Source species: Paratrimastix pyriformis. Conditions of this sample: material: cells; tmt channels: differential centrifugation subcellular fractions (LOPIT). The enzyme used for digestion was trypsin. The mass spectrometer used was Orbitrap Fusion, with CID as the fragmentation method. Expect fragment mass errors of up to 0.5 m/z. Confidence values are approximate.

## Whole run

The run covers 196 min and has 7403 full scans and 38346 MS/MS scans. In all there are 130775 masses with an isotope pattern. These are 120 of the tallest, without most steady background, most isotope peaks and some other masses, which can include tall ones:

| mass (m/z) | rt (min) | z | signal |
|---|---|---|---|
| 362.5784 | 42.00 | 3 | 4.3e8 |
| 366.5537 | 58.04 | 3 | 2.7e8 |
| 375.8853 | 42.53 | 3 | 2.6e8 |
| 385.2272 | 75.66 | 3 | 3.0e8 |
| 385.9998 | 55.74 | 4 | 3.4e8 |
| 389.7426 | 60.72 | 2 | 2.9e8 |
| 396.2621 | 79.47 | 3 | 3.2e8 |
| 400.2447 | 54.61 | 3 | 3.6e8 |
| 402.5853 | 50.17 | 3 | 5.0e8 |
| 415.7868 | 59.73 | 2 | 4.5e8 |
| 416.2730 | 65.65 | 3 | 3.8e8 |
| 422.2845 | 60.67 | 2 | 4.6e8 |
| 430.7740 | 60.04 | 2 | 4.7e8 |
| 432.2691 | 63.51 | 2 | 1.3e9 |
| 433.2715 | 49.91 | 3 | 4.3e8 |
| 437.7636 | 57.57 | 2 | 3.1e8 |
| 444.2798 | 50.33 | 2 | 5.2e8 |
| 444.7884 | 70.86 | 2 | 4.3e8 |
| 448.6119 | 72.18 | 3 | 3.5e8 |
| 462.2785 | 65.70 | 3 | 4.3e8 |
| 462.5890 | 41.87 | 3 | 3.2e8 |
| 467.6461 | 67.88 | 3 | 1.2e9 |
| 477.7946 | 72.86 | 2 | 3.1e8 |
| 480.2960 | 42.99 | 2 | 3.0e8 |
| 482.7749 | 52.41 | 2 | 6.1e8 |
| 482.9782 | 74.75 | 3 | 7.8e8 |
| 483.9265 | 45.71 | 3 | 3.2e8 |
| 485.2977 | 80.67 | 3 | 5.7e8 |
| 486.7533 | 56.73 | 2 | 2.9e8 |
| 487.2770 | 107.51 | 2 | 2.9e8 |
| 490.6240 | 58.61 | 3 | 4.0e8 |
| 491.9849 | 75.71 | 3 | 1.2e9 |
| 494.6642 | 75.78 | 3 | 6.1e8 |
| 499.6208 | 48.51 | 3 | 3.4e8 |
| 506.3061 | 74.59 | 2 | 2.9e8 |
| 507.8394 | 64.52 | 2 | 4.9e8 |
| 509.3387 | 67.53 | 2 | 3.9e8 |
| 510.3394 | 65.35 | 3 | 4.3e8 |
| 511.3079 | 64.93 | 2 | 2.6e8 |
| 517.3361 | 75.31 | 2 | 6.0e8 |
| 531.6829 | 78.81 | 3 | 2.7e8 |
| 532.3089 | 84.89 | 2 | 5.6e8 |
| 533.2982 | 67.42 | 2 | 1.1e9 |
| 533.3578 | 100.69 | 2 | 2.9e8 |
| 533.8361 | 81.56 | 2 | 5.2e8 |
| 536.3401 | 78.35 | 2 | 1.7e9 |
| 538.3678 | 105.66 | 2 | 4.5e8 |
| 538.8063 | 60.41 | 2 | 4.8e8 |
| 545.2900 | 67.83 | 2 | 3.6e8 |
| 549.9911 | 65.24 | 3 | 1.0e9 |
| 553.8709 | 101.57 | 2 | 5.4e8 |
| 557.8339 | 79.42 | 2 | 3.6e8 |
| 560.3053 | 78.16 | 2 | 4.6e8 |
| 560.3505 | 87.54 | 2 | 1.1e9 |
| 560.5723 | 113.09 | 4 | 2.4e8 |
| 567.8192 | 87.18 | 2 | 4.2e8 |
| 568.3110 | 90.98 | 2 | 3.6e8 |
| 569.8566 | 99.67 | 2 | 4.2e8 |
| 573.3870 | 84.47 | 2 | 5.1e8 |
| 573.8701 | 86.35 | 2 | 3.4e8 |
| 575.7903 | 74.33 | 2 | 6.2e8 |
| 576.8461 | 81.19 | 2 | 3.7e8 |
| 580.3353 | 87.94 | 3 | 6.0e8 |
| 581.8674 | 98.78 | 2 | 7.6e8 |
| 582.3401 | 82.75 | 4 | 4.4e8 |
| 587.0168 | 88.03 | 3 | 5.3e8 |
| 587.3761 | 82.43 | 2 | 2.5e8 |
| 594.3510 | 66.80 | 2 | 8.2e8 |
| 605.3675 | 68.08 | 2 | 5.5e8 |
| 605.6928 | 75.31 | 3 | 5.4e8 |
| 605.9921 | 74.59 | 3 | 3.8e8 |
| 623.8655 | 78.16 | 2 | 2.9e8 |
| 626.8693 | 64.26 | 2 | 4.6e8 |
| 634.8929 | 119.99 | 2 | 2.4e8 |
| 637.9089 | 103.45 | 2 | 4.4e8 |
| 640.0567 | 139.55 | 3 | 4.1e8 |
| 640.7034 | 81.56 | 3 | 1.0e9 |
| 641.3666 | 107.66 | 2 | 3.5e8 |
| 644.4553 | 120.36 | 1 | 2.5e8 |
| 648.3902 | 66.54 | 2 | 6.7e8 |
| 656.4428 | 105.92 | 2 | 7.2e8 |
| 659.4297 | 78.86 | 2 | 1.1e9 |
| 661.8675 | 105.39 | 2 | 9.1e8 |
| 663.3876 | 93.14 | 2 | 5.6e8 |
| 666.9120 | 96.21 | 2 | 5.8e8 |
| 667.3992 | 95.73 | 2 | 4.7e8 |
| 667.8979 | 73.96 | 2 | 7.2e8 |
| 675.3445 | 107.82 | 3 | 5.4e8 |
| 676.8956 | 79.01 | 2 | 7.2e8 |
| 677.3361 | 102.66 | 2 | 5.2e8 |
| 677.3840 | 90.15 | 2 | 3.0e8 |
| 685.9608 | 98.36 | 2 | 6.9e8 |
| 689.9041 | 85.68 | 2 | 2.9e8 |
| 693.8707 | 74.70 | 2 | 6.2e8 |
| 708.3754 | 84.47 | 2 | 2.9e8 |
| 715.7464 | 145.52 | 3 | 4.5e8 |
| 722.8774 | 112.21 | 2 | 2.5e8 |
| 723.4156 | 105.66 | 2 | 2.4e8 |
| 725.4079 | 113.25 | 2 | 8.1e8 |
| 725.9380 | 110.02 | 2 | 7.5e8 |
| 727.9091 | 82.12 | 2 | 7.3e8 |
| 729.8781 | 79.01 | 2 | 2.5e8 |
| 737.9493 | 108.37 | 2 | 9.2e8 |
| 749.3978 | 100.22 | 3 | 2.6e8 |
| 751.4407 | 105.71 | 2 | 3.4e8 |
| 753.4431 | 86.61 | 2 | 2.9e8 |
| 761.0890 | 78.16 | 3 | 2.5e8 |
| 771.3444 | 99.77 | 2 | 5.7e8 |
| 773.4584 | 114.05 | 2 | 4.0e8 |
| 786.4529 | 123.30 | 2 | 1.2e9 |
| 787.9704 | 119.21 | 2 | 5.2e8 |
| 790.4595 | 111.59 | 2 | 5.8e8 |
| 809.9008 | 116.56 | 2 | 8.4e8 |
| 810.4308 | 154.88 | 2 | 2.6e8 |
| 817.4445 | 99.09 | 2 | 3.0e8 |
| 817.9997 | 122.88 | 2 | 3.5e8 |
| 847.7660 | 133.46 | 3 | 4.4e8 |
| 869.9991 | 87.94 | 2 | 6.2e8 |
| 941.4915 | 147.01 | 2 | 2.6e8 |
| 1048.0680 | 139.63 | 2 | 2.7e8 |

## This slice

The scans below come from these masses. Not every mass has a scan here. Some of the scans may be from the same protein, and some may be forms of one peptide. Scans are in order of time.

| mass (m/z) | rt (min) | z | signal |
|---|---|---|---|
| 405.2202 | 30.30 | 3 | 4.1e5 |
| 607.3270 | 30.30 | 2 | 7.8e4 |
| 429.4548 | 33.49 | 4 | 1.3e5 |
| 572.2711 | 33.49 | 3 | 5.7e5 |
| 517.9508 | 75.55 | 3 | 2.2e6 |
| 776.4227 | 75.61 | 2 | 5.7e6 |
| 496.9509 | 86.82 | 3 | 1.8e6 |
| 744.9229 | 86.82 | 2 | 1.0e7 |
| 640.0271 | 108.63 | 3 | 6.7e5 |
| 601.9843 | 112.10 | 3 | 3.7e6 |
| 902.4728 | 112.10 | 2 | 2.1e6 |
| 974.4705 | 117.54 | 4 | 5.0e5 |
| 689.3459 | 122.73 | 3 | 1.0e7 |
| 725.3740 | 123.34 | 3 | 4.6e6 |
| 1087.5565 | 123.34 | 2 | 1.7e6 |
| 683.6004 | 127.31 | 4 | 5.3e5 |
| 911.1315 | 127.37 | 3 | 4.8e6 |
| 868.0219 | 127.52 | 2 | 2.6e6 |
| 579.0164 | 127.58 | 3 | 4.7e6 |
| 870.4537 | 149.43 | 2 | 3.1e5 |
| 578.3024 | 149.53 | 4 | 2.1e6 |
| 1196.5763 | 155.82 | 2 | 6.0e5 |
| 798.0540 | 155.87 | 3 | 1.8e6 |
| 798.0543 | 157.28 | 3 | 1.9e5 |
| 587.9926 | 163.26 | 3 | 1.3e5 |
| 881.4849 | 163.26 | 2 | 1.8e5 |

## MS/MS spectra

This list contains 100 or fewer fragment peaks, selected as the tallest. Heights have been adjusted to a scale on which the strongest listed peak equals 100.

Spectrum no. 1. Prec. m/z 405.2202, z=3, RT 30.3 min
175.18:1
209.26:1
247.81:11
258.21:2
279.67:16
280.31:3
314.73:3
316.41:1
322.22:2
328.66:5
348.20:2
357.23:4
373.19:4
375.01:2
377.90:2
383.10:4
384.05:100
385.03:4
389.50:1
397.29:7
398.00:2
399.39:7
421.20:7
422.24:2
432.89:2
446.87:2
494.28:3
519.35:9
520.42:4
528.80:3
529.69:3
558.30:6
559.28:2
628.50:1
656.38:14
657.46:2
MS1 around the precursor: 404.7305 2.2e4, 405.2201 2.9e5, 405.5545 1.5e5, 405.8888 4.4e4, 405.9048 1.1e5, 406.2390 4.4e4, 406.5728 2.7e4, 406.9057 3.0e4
Peptide: [TMT6plex]-AFAHHVM[Oxidation]R 99%
Peak annotations: 279.67 = y4++; 328.66 = b4++; 384.05 = y6++; 397.29 = b5++; 399.39 = precursor-H2O+++; 421.20 = y3; 422.24 = y3 isotope; 519.35 = b3; 558.30 = y4; 559.28 = y4 isotope; 656.38 = b4; 657.46 = b4 isotope

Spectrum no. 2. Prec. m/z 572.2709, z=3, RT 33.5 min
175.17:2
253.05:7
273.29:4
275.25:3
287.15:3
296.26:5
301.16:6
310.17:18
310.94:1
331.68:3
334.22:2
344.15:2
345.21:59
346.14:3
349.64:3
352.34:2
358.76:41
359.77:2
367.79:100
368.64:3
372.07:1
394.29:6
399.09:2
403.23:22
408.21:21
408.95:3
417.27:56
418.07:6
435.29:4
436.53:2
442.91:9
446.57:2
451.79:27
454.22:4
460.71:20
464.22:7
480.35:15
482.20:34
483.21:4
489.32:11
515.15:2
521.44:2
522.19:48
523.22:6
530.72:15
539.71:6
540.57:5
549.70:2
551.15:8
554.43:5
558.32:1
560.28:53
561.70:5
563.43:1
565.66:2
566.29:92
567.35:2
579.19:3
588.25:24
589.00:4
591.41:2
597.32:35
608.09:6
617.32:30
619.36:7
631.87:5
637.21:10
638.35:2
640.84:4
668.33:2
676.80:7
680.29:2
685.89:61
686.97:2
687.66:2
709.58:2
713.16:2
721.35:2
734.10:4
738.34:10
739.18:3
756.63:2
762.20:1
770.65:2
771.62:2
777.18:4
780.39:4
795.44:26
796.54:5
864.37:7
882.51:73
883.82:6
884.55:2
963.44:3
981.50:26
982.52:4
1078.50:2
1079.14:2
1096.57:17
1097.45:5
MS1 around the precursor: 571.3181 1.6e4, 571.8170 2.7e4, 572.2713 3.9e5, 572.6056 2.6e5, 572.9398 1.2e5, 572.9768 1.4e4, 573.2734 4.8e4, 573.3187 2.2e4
Peptide: [TMT6plex]-DHHDVSGTDSPYR 99%
Peak annotations: 310.17 = b3++; 345.21 = b1; 367.79 = b4++; 417.27 = y3-H2O or b5++; 435.29 = y3; 451.79 = b6-H2O++ or y12-H2O+++; 460.71 = b6++; 464.22 = b2-H2O; 480.35 = b7-H2O++; 482.20 = b2; 483.21 = b2 isotope; 489.32 = b7++; 522.19 = y4; 523.22 = y4 isotope; 530.72 = b8-H2O++; 566.29 = precursor-H2O+++; 588.25 = b9-H2O++; 591.41 = a3; 597.32 = b9++; 617.32 = y11++; 637.21 = y5; 638.35 = y5 isotope; 640.84 = b10++; 685.89 = y12++; 738.34 = y6; 739.18 = y6 isotope; 795.44 = y7; 796.54 = y7 isotope; 882.51 = y8; 981.50 = y9; 982.52 = y9 isotope; 1078.50 = b8; 1096.57 = y10; 1097.45 = y10 isotope

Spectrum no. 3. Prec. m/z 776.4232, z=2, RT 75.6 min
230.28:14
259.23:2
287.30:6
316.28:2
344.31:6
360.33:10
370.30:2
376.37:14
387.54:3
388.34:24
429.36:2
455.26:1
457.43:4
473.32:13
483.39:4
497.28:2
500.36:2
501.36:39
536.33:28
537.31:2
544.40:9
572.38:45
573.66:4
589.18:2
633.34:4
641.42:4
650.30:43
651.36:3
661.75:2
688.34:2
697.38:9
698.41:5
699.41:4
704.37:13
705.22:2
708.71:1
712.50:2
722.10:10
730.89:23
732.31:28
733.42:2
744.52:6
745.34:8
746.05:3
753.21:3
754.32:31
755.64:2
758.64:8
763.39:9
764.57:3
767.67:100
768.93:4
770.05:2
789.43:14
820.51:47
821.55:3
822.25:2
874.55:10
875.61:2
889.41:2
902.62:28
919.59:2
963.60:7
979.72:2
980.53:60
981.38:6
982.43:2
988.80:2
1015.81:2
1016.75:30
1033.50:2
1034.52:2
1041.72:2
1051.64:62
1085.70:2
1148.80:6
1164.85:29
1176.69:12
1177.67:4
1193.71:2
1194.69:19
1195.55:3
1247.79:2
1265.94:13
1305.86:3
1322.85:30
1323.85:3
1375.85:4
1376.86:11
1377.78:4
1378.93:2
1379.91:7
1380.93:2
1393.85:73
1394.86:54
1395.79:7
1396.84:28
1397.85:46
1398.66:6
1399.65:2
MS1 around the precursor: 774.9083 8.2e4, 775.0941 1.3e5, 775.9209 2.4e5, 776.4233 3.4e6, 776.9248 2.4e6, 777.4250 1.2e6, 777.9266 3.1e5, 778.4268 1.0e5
Peptide: [TMT6plex]-GTLAC[Carbamidomethyl]GLNC[Carbamidomethyl]K[TMT6plex] 99%
Peak annotations: 287.30 = b1; 360.33 = a2; 370.30 = b2-H2O; 376.37 = y1; 388.34 = b2; 473.32 = a3; 483.39 = b3-H2O; 501.36 = b3; 536.33 = y2; 537.31 = y2 isotope; 544.40 = a4; 572.38 = b4; 650.30 = y3; 651.36 = y3 isotope; 704.37 = a5; 732.31 = b5; 733.42 = b5 isotope; 745.34 = y4-H2O; 763.39 = y4; 764.57 = y4 isotope; 767.67 = precursor-H2O++; 789.43 = b6; 820.51 = y5; 821.55 = y5 isotope; 874.55 = a7; 902.62 = b7; 963.60 = y6-NH3; 980.53 = y6; 981.38 = y6 isotope; 1016.75 = b8; 1034.52 = y7-NH3; 1051.64 = y7; 1164.85 = y8; 1176.69 = b9; 1177.67 = b9 isotope; 1265.94 = y9

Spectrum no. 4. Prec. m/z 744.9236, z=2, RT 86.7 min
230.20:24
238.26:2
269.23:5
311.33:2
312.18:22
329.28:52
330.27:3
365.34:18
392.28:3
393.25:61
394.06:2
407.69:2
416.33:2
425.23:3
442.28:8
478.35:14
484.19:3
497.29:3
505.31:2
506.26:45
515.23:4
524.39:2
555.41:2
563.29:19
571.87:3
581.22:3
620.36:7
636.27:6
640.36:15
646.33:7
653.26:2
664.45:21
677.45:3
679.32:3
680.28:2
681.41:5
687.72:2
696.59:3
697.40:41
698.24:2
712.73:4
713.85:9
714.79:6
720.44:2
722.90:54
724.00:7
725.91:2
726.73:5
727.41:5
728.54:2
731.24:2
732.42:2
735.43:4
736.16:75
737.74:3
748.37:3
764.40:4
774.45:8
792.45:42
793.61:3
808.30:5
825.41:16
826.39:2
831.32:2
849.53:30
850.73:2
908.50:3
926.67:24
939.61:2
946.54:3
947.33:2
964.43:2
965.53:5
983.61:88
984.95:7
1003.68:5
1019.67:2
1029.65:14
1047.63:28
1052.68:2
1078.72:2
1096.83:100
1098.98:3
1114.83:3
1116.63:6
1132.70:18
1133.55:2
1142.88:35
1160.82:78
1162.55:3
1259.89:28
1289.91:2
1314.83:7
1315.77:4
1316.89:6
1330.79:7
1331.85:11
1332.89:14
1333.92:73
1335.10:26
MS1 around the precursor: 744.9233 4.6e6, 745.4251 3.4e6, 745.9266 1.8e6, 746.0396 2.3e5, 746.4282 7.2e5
Peptide: [TMT6plex]-YLGTQGPTIPGR 99%
Peak annotations: 311.33 = y3-H2O; 312.18 = y3-NH3; 329.28 = y3; 365.34 = a1; 393.25 = b1; 394.06 = b1 isotope; 442.28 = y4; 478.35 = a2; 506.26 = b2; 563.29 = b3; 640.36 = y6; 646.33 = b4-H2O; 664.45 = b4; 697.40 = y7; 698.24 = y7 isotope; 736.16 = precursor-H2O++; 774.45 = b5-H2O; 792.45 = b5; 793.61 = b5 isotope; 825.41 = y8; 826.39 = y8 isotope; 849.53 = b6; 908.50 = y9-H2O; 926.67 = y9; 946.54 = b7; 965.53 = y10-H2O; 983.61 = y10; 1019.67 = a8; 1029.65 = b8-H2O; 1047.63 = b8; 1078.72 = y11-H2O; 1096.83 = y11; 1132.70 = a9; 1160.82 = b9; 1314.83 = b11; 1315.77 = b11 isotope

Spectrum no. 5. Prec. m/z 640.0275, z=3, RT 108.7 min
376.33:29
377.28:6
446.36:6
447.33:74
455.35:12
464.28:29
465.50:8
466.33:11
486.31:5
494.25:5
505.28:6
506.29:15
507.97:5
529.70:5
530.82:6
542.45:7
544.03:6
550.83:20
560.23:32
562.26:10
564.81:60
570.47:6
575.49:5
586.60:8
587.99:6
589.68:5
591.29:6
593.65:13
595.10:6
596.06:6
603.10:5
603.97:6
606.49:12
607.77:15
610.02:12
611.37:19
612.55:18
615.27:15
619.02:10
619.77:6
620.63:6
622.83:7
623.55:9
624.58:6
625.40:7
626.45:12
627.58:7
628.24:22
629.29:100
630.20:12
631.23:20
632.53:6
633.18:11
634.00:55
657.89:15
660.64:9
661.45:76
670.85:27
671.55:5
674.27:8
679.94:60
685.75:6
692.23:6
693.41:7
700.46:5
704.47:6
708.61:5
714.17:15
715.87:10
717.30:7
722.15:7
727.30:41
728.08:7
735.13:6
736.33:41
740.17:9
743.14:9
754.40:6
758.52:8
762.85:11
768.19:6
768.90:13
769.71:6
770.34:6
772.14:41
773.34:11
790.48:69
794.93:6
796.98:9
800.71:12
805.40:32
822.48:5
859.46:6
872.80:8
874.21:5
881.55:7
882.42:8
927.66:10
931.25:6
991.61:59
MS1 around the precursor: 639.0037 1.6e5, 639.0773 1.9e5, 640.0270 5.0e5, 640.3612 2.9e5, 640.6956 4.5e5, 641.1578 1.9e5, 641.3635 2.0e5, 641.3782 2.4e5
Peptide: [TMT6plex]-YIPAMWHETLAK[TMT6plex] 99%
Peak annotations: 376.33 = y1; 377.28 = y1 isotope; 447.33 = y2; 464.28 = y6++; 506.29 = b2; 560.23 = y3; 564.81 = b7++; 622.83 = y8++; 629.29 = b8++; 634.00 = precursor-H2O+++; 661.45 = y4; 670.85 = b9-H2O++; 679.94 = b9++; 736.33 = b10++; 772.14 = b11++; 790.48 = y5; 805.40 = b5; 927.66 = y6; 991.61 = b6

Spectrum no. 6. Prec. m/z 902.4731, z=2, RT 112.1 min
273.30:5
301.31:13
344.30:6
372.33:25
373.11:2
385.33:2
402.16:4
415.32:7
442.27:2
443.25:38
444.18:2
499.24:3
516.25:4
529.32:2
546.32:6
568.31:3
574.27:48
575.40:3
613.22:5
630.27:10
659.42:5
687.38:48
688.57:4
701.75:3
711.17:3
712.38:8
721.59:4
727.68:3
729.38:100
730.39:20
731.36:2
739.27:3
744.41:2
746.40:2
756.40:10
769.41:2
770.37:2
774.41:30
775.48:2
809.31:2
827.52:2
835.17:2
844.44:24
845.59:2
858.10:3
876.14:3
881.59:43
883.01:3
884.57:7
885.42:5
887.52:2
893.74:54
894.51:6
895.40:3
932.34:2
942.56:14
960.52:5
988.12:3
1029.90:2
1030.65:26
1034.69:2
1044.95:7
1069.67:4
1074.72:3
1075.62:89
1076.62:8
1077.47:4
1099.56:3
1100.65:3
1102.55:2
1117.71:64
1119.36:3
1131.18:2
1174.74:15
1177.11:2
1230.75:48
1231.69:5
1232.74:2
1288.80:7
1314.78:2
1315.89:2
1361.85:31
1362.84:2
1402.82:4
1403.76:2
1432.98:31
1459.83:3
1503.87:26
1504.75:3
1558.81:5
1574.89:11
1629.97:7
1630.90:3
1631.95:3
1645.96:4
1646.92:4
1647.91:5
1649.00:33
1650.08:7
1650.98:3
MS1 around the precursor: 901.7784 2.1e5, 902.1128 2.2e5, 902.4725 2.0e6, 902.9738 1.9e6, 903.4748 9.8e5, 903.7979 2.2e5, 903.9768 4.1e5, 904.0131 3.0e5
Peptide: [TMT6plex]-AAAMLSWDVNNGVAR 99%
Peak annotations: 273.30 = a1; 301.31 = b1; 344.30 = a2; 372.33 = b2; 385.33 = y4-NH3; 415.32 = a3; 443.25 = b3; 444.18 = b3 isotope; 499.24 = y5-NH3; 546.32 = a4; 574.27 = b4; 575.40 = b4 isotope; 630.27 = y6; 659.42 = a5; 687.38 = b5; 688.57 = b5 isotope; 712.38 = y7-NH3; 729.38 = y7; 730.39 = y7 isotope; 756.40 = b6-H2O; 774.41 = b6; 775.48 = b6 isotope; 827.52 = y8-NH3; 844.44 = y8; 845.59 = y8 isotope; 893.74 = precursor-H2O++; 942.56 = b7-H2O; 960.52 = b7; 1030.65 = y9; 1075.62 = b8; 1076.62 = b8 isotope; 1099.56 = y10-H2O; 1117.71 = y10; 1174.74 = b9; 1230.75 = y11; 1231.69 = y11 isotope; 1288.80 = b10; 1361.85 = y12; 1362.84 = y12 isotope; 1402.82 = b11; 1403.76 = b11 isotope; 1432.98 = y13; 1459.83 = b12; 1503.87 = y14; 1504.75 = y14 isotope; 1558.81 = b13; 1629.97 = b14; 1630.90 = b14 isotope

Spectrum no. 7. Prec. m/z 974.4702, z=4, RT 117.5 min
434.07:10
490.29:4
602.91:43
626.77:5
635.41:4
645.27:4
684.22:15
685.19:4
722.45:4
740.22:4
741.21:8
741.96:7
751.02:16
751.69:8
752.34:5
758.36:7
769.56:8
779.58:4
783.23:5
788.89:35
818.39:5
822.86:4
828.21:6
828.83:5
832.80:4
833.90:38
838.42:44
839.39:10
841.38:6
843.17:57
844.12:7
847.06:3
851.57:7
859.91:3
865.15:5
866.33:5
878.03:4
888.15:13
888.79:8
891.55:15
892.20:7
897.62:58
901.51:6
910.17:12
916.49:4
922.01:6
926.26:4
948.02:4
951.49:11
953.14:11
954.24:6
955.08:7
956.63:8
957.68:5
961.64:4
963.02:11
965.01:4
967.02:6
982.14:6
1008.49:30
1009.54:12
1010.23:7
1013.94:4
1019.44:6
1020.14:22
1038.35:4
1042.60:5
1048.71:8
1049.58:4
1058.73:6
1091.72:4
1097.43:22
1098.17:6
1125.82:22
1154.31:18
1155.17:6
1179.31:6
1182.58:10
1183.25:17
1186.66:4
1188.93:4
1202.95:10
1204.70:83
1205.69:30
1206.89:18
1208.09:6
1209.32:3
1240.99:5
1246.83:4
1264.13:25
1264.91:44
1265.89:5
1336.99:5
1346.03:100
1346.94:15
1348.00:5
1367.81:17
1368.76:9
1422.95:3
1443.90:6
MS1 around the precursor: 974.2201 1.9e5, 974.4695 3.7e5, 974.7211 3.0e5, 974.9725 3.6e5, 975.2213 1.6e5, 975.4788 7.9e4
Peptide: [TMT6plex]-GEHVVDLASDQTSLHNPYGGGYYPVGLSFDEANR as its M+1 isotope 98%
Peak annotations: 434.07 = b6++; 602.91 = y11++; 788.89 = b21+++; 838.42 = y7; 839.39 = y7 isotope; 843.17 = b22+++; 897.62 = b23+++; 910.17 = b15++; 951.49 = y8; 963.02 = b25+++; 1008.49 = y9; 1009.54 = y9 isotope; 1097.43 = b18++; 1125.82 = b19++; 1154.31 = b20++; 1182.58 = b21++; 1186.66 = y11-H2O; 1202.95 = b32+++; 1204.70 = y11; 1205.69 = y11 isotope; 1264.13 = b22++; 1346.03 = b23++; 1367.81 = y12; 1368.76 = y12 isotope; 1443.90 = b25++

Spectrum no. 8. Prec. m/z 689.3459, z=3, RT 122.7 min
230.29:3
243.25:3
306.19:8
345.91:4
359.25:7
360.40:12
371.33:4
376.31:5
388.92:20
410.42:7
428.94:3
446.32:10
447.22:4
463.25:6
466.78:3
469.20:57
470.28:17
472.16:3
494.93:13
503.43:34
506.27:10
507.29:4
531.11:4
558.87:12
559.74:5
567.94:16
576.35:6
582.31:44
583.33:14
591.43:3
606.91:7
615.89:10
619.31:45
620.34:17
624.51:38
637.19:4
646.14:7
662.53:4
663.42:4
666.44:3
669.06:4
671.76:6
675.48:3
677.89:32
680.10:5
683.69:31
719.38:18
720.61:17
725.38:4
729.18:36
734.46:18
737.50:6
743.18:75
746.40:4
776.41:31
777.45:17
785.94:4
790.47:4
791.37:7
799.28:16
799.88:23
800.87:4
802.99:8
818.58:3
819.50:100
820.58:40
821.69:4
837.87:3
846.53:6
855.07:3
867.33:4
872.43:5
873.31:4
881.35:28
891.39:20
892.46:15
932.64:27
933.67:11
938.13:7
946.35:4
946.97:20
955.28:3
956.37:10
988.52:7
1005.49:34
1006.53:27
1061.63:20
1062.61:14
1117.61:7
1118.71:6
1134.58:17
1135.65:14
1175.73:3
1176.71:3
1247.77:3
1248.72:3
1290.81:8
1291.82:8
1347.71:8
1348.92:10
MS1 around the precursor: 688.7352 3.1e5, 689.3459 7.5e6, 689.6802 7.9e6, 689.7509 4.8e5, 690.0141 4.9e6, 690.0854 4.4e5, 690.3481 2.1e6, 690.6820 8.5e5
Peptide: [TMT6plex]-EFLAELENDGHIYMR 99%
Peak annotations: 306.19 = y2; 359.25 = b1; 360.40 = y5++; 388.92 = y6++; 446.32 = y7++; 469.20 = y3; 470.28 = y3 isotope; 503.43 = y8++; 506.27 = b2; 507.29 = b2 isotope; 558.87 = y9-H2O++; 567.94 = y9++; 582.31 = y4; 583.33 = y4 isotope; 591.43 = a3; 619.31 = b3; 620.34 = b3 isotope; 624.51 = y10++; 683.69 = precursor-H2O+++; 719.38 = y5; 743.18 = b11++; 776.41 = y6; 777.45 = y6 isotope; 799.88 = b12++; 819.50 = b5; 820.58 = b5 isotope; 881.35 = b13++; 891.39 = y7; 932.64 = b6; 933.67 = b6 isotope; 1005.49 = y8; 1006.53 = y8 isotope; 1061.63 = b7; 1062.61 = b7 isotope; 1134.58 = y9; 1135.65 = y9 isotope; 1175.73 = b8; 1176.71 = b8 isotope; 1290.81 = b9; 1291.82 = b9 isotope; 1347.71 = b10

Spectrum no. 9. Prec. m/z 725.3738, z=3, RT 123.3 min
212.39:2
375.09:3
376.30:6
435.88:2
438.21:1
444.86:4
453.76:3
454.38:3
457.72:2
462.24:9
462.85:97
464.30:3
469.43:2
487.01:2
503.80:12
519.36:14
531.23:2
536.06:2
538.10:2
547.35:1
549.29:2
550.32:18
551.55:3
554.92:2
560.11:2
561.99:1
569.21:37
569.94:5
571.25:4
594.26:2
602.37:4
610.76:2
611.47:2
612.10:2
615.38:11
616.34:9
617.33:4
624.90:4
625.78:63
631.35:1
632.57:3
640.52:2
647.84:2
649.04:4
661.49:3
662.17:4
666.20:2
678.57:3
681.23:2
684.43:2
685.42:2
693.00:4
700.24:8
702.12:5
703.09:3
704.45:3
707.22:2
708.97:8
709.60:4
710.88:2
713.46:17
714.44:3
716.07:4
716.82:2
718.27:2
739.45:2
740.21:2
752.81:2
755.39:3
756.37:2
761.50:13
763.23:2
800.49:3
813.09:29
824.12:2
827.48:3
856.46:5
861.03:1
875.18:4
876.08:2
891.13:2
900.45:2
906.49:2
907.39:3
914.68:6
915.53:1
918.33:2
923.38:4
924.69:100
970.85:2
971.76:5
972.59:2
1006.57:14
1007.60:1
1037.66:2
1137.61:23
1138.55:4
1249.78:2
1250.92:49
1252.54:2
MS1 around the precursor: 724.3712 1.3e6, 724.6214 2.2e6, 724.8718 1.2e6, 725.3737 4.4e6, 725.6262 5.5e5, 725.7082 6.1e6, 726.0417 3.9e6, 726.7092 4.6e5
Peptide: [TMT6plex]-VC[Carbamidomethyl]ITN[Deamidated]GMMIPNYSSK[TMT6plex] 95%
Peak annotations: 376.30 = y1; 462.85 = y6++; 503.80 = b7++; 519.36 = y7++; 550.32 = y3; 569.21 = b8++; 602.37 = b3; 625.78 = b9++; 713.46 = y4; 714.44 = y4 isotope; 800.49 = b5-H2O; 813.09 = b12++; 827.48 = y5; 856.46 = b13++; 924.69 = y6; 1006.57 = b7; 1007.60 = b7 isotope; 1037.66 = y7; 1137.61 = b8; 1138.55 = b8 isotope; 1250.92 = b9

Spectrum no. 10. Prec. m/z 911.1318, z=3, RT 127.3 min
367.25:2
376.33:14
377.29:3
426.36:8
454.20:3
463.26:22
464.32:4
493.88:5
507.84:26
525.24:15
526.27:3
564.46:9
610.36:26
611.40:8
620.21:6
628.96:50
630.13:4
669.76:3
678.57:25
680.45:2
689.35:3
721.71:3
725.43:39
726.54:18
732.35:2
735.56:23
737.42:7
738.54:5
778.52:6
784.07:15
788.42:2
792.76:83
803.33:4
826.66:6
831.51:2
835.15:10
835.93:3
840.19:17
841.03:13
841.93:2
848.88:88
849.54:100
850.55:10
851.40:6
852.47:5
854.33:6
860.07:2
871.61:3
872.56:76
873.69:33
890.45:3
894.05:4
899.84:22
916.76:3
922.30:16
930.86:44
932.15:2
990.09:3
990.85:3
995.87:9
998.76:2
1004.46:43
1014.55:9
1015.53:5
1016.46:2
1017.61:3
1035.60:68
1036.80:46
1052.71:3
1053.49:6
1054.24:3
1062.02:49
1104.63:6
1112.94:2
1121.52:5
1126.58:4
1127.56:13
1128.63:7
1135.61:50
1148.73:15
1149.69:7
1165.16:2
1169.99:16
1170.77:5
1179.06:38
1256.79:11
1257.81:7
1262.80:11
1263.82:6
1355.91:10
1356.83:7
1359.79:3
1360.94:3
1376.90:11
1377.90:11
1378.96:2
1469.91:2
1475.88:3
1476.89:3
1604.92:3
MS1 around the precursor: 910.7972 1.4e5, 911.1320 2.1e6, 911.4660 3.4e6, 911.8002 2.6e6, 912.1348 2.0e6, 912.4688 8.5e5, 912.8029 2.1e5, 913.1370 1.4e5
Peptide: [TMT6plex]-HSAPDNYLEVNNLYFDFSK[TMT6plex] 99%
Peak annotations: 367.25 = b1; 376.33 = y1; 377.29 = y1 isotope; 426.36 = b6++ or a2; 454.20 = b2; 463.26 = y2; 464.32 = y2 isotope; 507.84 = b7++; 525.24 = b3; 526.27 = b3 isotope; 564.46 = b8++; 610.36 = y3; 611.40 = y3 isotope; 628.96 = b9++; 678.57 = b10++; 725.43 = y4; 726.54 = y4 isotope; 735.56 = b11++; 737.42 = b5; 792.76 = b12++; 840.19 = b13-H2O++; 848.88 = b13++; 872.56 = y5; 873.69 = y5 isotope; 930.86 = b14++; 1004.46 = b15++; 1014.55 = b7; 1015.53 = b7 isotope; 1017.61 = y6-H2O; 1035.60 = y6; 1127.56 = b8; 1128.63 = b8 isotope; 1148.73 = y7; 1149.69 = y7 isotope; 1262.80 = y8; 1263.82 = y8 isotope; 1469.91 = b11; 1475.88 = y10; 1476.89 = y10 isotope; 1604.92 = y11

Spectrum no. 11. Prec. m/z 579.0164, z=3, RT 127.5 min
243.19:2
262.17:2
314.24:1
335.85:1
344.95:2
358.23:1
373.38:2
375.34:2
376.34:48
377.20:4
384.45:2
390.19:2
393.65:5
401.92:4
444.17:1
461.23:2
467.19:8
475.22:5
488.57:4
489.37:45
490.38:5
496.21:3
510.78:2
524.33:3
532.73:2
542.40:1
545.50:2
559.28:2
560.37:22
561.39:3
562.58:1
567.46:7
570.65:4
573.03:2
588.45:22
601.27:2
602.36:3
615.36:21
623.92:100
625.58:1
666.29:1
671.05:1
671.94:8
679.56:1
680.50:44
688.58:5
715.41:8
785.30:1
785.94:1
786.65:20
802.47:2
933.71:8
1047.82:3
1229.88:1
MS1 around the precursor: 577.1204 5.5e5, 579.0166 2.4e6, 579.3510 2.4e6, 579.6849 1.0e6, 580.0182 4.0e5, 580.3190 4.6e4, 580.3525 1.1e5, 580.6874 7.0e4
Peptide: [TMT6plex]-MAIGLAFNQAIK[TMT6plex] 99%
Peak annotations: 376.34 = y1; 377.20 = y1 isotope; 393.65 = b6++; 401.92 = y5++; 475.22 = y6++; 489.37 = y2; 490.38 = y2 isotope; 524.33 = b8++; 545.50 = b3; 560.37 = y3; 561.39 = y3 isotope; 567.46 = y8++; 588.45 = b9++; 602.36 = b4; 623.92 = b10++; 680.50 = b11++; 688.58 = y4; 715.41 = b5; 786.65 = b6; 802.47 = y5; 933.71 = b7; 1047.82 = b8

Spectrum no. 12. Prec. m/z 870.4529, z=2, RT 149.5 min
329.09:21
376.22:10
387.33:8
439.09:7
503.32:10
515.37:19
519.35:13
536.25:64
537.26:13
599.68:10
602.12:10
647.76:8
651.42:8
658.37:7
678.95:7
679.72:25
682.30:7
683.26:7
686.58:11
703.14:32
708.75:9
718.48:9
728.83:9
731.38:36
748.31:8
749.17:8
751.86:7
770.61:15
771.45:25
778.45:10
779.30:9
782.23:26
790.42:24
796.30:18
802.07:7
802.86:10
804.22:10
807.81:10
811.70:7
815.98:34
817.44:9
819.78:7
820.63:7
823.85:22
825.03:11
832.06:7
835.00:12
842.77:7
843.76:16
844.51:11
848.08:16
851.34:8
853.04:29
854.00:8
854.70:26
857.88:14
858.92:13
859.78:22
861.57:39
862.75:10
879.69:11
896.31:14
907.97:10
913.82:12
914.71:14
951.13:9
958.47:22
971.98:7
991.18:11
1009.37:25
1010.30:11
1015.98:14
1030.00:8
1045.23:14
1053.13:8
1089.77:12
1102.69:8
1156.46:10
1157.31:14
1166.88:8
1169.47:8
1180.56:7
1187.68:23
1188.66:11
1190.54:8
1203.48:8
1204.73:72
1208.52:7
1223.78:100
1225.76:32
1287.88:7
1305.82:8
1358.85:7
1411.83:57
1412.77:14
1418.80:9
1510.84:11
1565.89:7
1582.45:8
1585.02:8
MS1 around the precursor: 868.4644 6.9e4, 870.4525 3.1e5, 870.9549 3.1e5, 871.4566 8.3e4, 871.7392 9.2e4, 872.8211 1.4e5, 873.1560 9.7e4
Peptide: [TMT6plex]-VWSELNMDTLFR 99%
Peak annotations: 329.09 = b1; 515.37 = b2; 519.35 = y4-NH3; 536.25 = y4; 537.26 = y4 isotope; 602.12 = b3; 651.42 = y5; 731.38 = b4; 782.23 = y6; 844.51 = b5; 861.57 = precursor-H2O++; 896.31 = y7; 958.47 = b6; 1009.37 = y8; 1010.30 = y8 isotope; 1204.73 = b8; 1208.52 = y10-NH3; 1225.76 = y10; 1411.83 = y11; 1412.77 = y11 isotope; 1418.80 = b10; 1565.89 = b11

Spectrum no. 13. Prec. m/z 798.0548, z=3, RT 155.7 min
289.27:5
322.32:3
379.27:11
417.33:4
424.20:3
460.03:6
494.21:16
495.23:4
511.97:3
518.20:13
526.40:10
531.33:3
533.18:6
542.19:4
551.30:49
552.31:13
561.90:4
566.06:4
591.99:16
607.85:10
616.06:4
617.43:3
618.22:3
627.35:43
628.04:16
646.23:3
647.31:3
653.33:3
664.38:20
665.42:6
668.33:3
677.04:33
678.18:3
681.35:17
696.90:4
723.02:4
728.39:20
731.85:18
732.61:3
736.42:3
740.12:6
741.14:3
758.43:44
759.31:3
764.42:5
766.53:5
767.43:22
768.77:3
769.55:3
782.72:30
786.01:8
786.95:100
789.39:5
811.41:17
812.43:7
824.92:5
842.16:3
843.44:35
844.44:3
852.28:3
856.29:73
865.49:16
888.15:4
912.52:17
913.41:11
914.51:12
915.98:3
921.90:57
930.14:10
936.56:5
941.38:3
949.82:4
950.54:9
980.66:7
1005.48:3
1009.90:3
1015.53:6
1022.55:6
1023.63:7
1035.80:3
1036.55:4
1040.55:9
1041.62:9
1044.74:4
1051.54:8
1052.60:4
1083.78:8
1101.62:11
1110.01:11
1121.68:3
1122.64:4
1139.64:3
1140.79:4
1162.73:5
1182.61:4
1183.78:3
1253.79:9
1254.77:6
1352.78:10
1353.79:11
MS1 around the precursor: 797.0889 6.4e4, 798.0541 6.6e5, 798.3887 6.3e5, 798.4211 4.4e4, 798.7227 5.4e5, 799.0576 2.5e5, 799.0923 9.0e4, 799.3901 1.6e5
Peptide: [TMT6plex]-DGSQFTADMAVQTFLGN[Deamidated]GFR 98%
Peak annotations: 322.32 = y2; 379.27 = y3; 494.21 = y4; 495.23 = y4 isotope; 526.40 = b8++; 551.30 = y5; 552.31 = y5 isotope; 591.99 = b9++; 617.43 = b4; 627.35 = b10++; 647.31 = y6-NH3; 664.38 = y6; 665.42 = y6 isotope; 677.04 = b11++; 731.85 = b12-H2O++; 811.41 = y7; 812.43 = y7 isotope; 856.29 = b14-H2O++; 865.49 = b6; 912.52 = y8; 913.41 = y8 isotope; 921.90 = b15++; 936.56 = b7; 1022.55 = y9-H2O; 1040.55 = y9; 1051.54 = b8; 1052.60 = b8 isotope; 1110.01 = b19++; 1139.64 = y10; 1182.61 = b9; 1183.78 = b9 isotope; 1352.78 = b11

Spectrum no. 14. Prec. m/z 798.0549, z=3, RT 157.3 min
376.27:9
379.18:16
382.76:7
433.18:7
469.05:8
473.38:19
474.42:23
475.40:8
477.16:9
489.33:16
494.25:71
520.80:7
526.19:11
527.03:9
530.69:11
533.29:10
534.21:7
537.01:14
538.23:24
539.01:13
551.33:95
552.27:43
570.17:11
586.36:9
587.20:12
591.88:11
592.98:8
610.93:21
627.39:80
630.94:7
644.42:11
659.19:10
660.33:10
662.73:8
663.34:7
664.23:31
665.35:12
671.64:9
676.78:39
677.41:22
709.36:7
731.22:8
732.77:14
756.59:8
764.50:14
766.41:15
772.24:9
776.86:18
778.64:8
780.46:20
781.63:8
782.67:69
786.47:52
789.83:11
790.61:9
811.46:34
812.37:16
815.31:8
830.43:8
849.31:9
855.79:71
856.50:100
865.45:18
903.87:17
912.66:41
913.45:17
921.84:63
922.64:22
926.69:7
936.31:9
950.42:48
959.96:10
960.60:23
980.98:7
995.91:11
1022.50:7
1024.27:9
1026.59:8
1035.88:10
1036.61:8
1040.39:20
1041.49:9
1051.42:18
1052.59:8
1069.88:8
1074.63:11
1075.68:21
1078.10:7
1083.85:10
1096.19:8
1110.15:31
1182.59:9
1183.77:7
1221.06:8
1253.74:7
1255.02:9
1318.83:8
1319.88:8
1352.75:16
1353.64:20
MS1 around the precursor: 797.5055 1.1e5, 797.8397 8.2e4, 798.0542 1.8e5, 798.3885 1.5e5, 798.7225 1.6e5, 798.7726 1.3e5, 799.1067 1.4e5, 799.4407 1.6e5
The same precursor as scan 13, but 2 min later. Shared peaks include that scan's b11++, b15++, y3, y4, y5, y6, y7 and y9.
Peptide: [TMT6plex]-DGSQFTADMAVQTFLGN[Deamidated]GFR 95%
Peak annotations: 379.18 = y3; 489.33 = b3; 494.25 = y4; 520.80 = y9++; 533.29 = y5-H2O; 551.33 = y5; 552.27 = y5 isotope; 627.39 = b10++; 664.23 = y6; 665.35 = y6 isotope; 671.64 = y12++; 676.78 = b11++; 764.50 = b5 or y14++; 782.67 = b13-H2O++; 811.46 = y7; 812.37 = y7 isotope; 815.31 = y15++; 865.45 = b6; 912.66 = y8 or b15-H2O++; 921.84 = b15++; 936.31 = b7; 950.42 = b16++; 995.91 = y18++; 1022.50 = y9-H2O; 1040.39 = y9; 1041.49 = y9 isotope; 1051.42 = b8; 1052.59 = b8 isotope; 1182.59 = b9; 1183.77 = b9 isotope; 1253.74 = b10; 1352.75 = b11

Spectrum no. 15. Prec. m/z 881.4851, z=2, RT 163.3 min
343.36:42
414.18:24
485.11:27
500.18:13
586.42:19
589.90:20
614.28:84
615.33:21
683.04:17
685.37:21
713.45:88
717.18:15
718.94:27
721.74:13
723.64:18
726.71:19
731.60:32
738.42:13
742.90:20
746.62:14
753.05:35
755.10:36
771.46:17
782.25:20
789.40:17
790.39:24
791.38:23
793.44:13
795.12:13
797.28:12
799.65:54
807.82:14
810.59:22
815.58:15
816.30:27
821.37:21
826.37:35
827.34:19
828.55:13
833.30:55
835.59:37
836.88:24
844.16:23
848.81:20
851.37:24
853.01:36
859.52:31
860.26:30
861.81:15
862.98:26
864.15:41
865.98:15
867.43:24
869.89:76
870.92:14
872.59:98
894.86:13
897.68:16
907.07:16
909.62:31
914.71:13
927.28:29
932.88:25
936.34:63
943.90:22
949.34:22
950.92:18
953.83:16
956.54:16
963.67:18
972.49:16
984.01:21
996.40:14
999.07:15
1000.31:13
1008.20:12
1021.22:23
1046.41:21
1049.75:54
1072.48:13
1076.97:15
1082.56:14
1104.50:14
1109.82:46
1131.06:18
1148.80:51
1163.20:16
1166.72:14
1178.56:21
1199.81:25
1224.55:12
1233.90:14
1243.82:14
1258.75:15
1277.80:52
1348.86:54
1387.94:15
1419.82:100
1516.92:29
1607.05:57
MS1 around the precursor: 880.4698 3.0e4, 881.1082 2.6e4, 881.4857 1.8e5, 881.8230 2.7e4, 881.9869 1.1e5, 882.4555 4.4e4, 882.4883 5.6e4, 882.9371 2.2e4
Peptide: [TMT6plex]-IAAEVLTSLMEEAR 99%
Peak annotations: 343.36 = b1; 586.42 = a4; 614.28 = b4; 615.33 = b4 isotope; 713.45 = b5; 826.37 = b6; 827.34 = b6 isotope; 835.59 = y7; 872.59 = precursor-H2O++; 909.62 = b7-H2O; 936.34 = y8; 1049.75 = y9; 1109.82 = b9-H2O; 1148.80 = y10; 1258.75 = b10; 1277.80 = y11; 1348.86 = y12; 1387.94 = b11; 1419.82 = y13; 1516.92 = b12

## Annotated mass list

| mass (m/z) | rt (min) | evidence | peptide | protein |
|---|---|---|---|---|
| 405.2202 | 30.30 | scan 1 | [TMT6plex]-AFAHHVM[Oxidation]R | EGF domain-specific O-linked N-acetylglucosamine transferase (A0ABQ8UQH9) |
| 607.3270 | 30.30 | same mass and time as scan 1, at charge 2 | [TMT6plex]-AFAHHVM[Oxidation]R | EGF domain-specific O-linked N-acetylglucosamine transferase (A0ABQ8UQH9) |
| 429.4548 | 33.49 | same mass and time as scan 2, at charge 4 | [TMT6plex]-DHHDVSGTDSPYR | urocanate hydratase (A0ABQ8UQS3) |
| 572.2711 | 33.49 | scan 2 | [TMT6plex]-DHHDVSGTDSPYR | urocanate hydratase (A0ABQ8UQS3) |
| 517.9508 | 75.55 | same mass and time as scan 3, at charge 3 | [TMT6plex]-GTLAC[Carbamidomethyl]GLNC[Carbamidomethyl]K[TMT6plex] | EGF domain-specific O-linked N-acetylglucosamine transferase (A0ABQ8UQH9) |
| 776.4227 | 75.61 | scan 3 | [TMT6plex]-GTLAC[Carbamidomethyl]GLNC[Carbamidomethyl]K[TMT6plex] | EGF domain-specific O-linked N-acetylglucosamine transferase (A0ABQ8UQH9) |
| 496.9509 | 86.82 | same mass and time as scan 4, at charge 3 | [TMT6plex]-YLGTQGPTIPGR | urocanate hydratase (A0ABQ8UQS3) |
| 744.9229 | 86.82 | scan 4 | [TMT6plex]-YLGTQGPTIPGR | urocanate hydratase (A0ABQ8UQS3) |
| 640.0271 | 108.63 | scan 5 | [TMT6plex]-YIPAMWHETLAK[TMT6plex] | urocanate hydratase (A0ABQ8UQS3) |
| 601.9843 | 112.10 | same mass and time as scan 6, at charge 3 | [TMT6plex]-AAAMLSWDVNNGVAR | urocanate hydratase (A0ABQ8UQS3) |
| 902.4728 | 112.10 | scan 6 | [TMT6plex]-AAAMLSWDVNNGVAR | urocanate hydratase (A0ABQ8UQS3) |
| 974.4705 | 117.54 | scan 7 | [TMT6plex]-GEHVVDLASDQTSLHNPYGGGYYPVGLSFDEANR as its M+1 isotope | urocanate hydratase (A0ABQ8UQS3) |
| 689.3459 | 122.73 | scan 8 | [TMT6plex]-EFLAELENDGHIYMR | urocanate hydratase (A0ABQ8UQS3) |
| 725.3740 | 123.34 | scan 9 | [TMT6plex]-VC[Carbamidomethyl]ITN[Deamidated]GMMIPNYSSK[TMT6plex] | urocanate hydratase (A0ABQ8UQS3) |
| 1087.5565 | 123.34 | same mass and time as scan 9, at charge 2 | [TMT6plex]-VC[Carbamidomethyl]ITN[Deamidated]GMMIPNYSSK[TMT6plex] | urocanate hydratase (A0ABQ8UQS3) |
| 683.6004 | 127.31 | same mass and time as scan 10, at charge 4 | [TMT6plex]-HSAPDNYLEVNNLYFDFSK[TMT6plex] | EGF domain-specific O-linked N-acetylglucosamine transferase (A0ABQ8UQH9) |
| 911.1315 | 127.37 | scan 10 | [TMT6plex]-HSAPDNYLEVNNLYFDFSK[TMT6plex] | EGF domain-specific O-linked N-acetylglucosamine transferase (A0ABQ8UQH9) |
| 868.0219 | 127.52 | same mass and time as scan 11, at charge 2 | [TMT6plex]-MAIGLAFNQAIK[TMT6plex] | urocanate hydratase (A0ABQ8UQS3) |
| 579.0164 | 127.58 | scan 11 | [TMT6plex]-MAIGLAFNQAIK[TMT6plex] | urocanate hydratase (A0ABQ8UQS3) |
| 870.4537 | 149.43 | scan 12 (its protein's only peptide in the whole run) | [TMT6plex]-VWSELNMDTLFR | Checkpoint protein (A0ABQ8UCU4) (rests on one peptide) |
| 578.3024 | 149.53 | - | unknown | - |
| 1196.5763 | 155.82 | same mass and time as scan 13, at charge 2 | [TMT6plex]-DGSQFTADMAVQTFLGN[Deamidated]GFR | urocanate hydratase (A0ABQ8UQS3) |
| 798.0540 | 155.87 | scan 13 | [TMT6plex]-DGSQFTADMAVQTFLGN[Deamidated]GFR | urocanate hydratase (A0ABQ8UQS3) |
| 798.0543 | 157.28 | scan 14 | [TMT6plex]-DGSQFTADMAVQTFLGN[Deamidated]GFR | urocanate hydratase (A0ABQ8UQS3) |
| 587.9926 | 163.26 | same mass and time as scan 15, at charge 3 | [TMT6plex]-IAAEVLTSLMEEAR | urocanate hydratase (A0ABQ8UQS3) |
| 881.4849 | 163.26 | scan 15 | [TMT6plex]-IAAEVLTSLMEEAR | urocanate hydratase (A0ABQ8UQS3) |

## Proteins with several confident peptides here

- Scans 1, 3 and 10: 3 peptides of EGF domain-specific O-linked N-acetylglucosamine transferase (PAPYR_4197, A0ABQ8UQH9). These scans cover residues 176-194, 414-421 and 590-599 of its 601 residues.
- Scans 2, 4, 5, 6, 7, 8, 9, 11, 13, 14 and 15: 10 peptides of urocanate hydratase (PAPYR_5116, A0ABQ8UQS3). These scans cover residues 57-83, 171-185, 230-241, 331-364, 463-476, 525-536, 549-561, 568-587 and 624-638 of its 679 residues.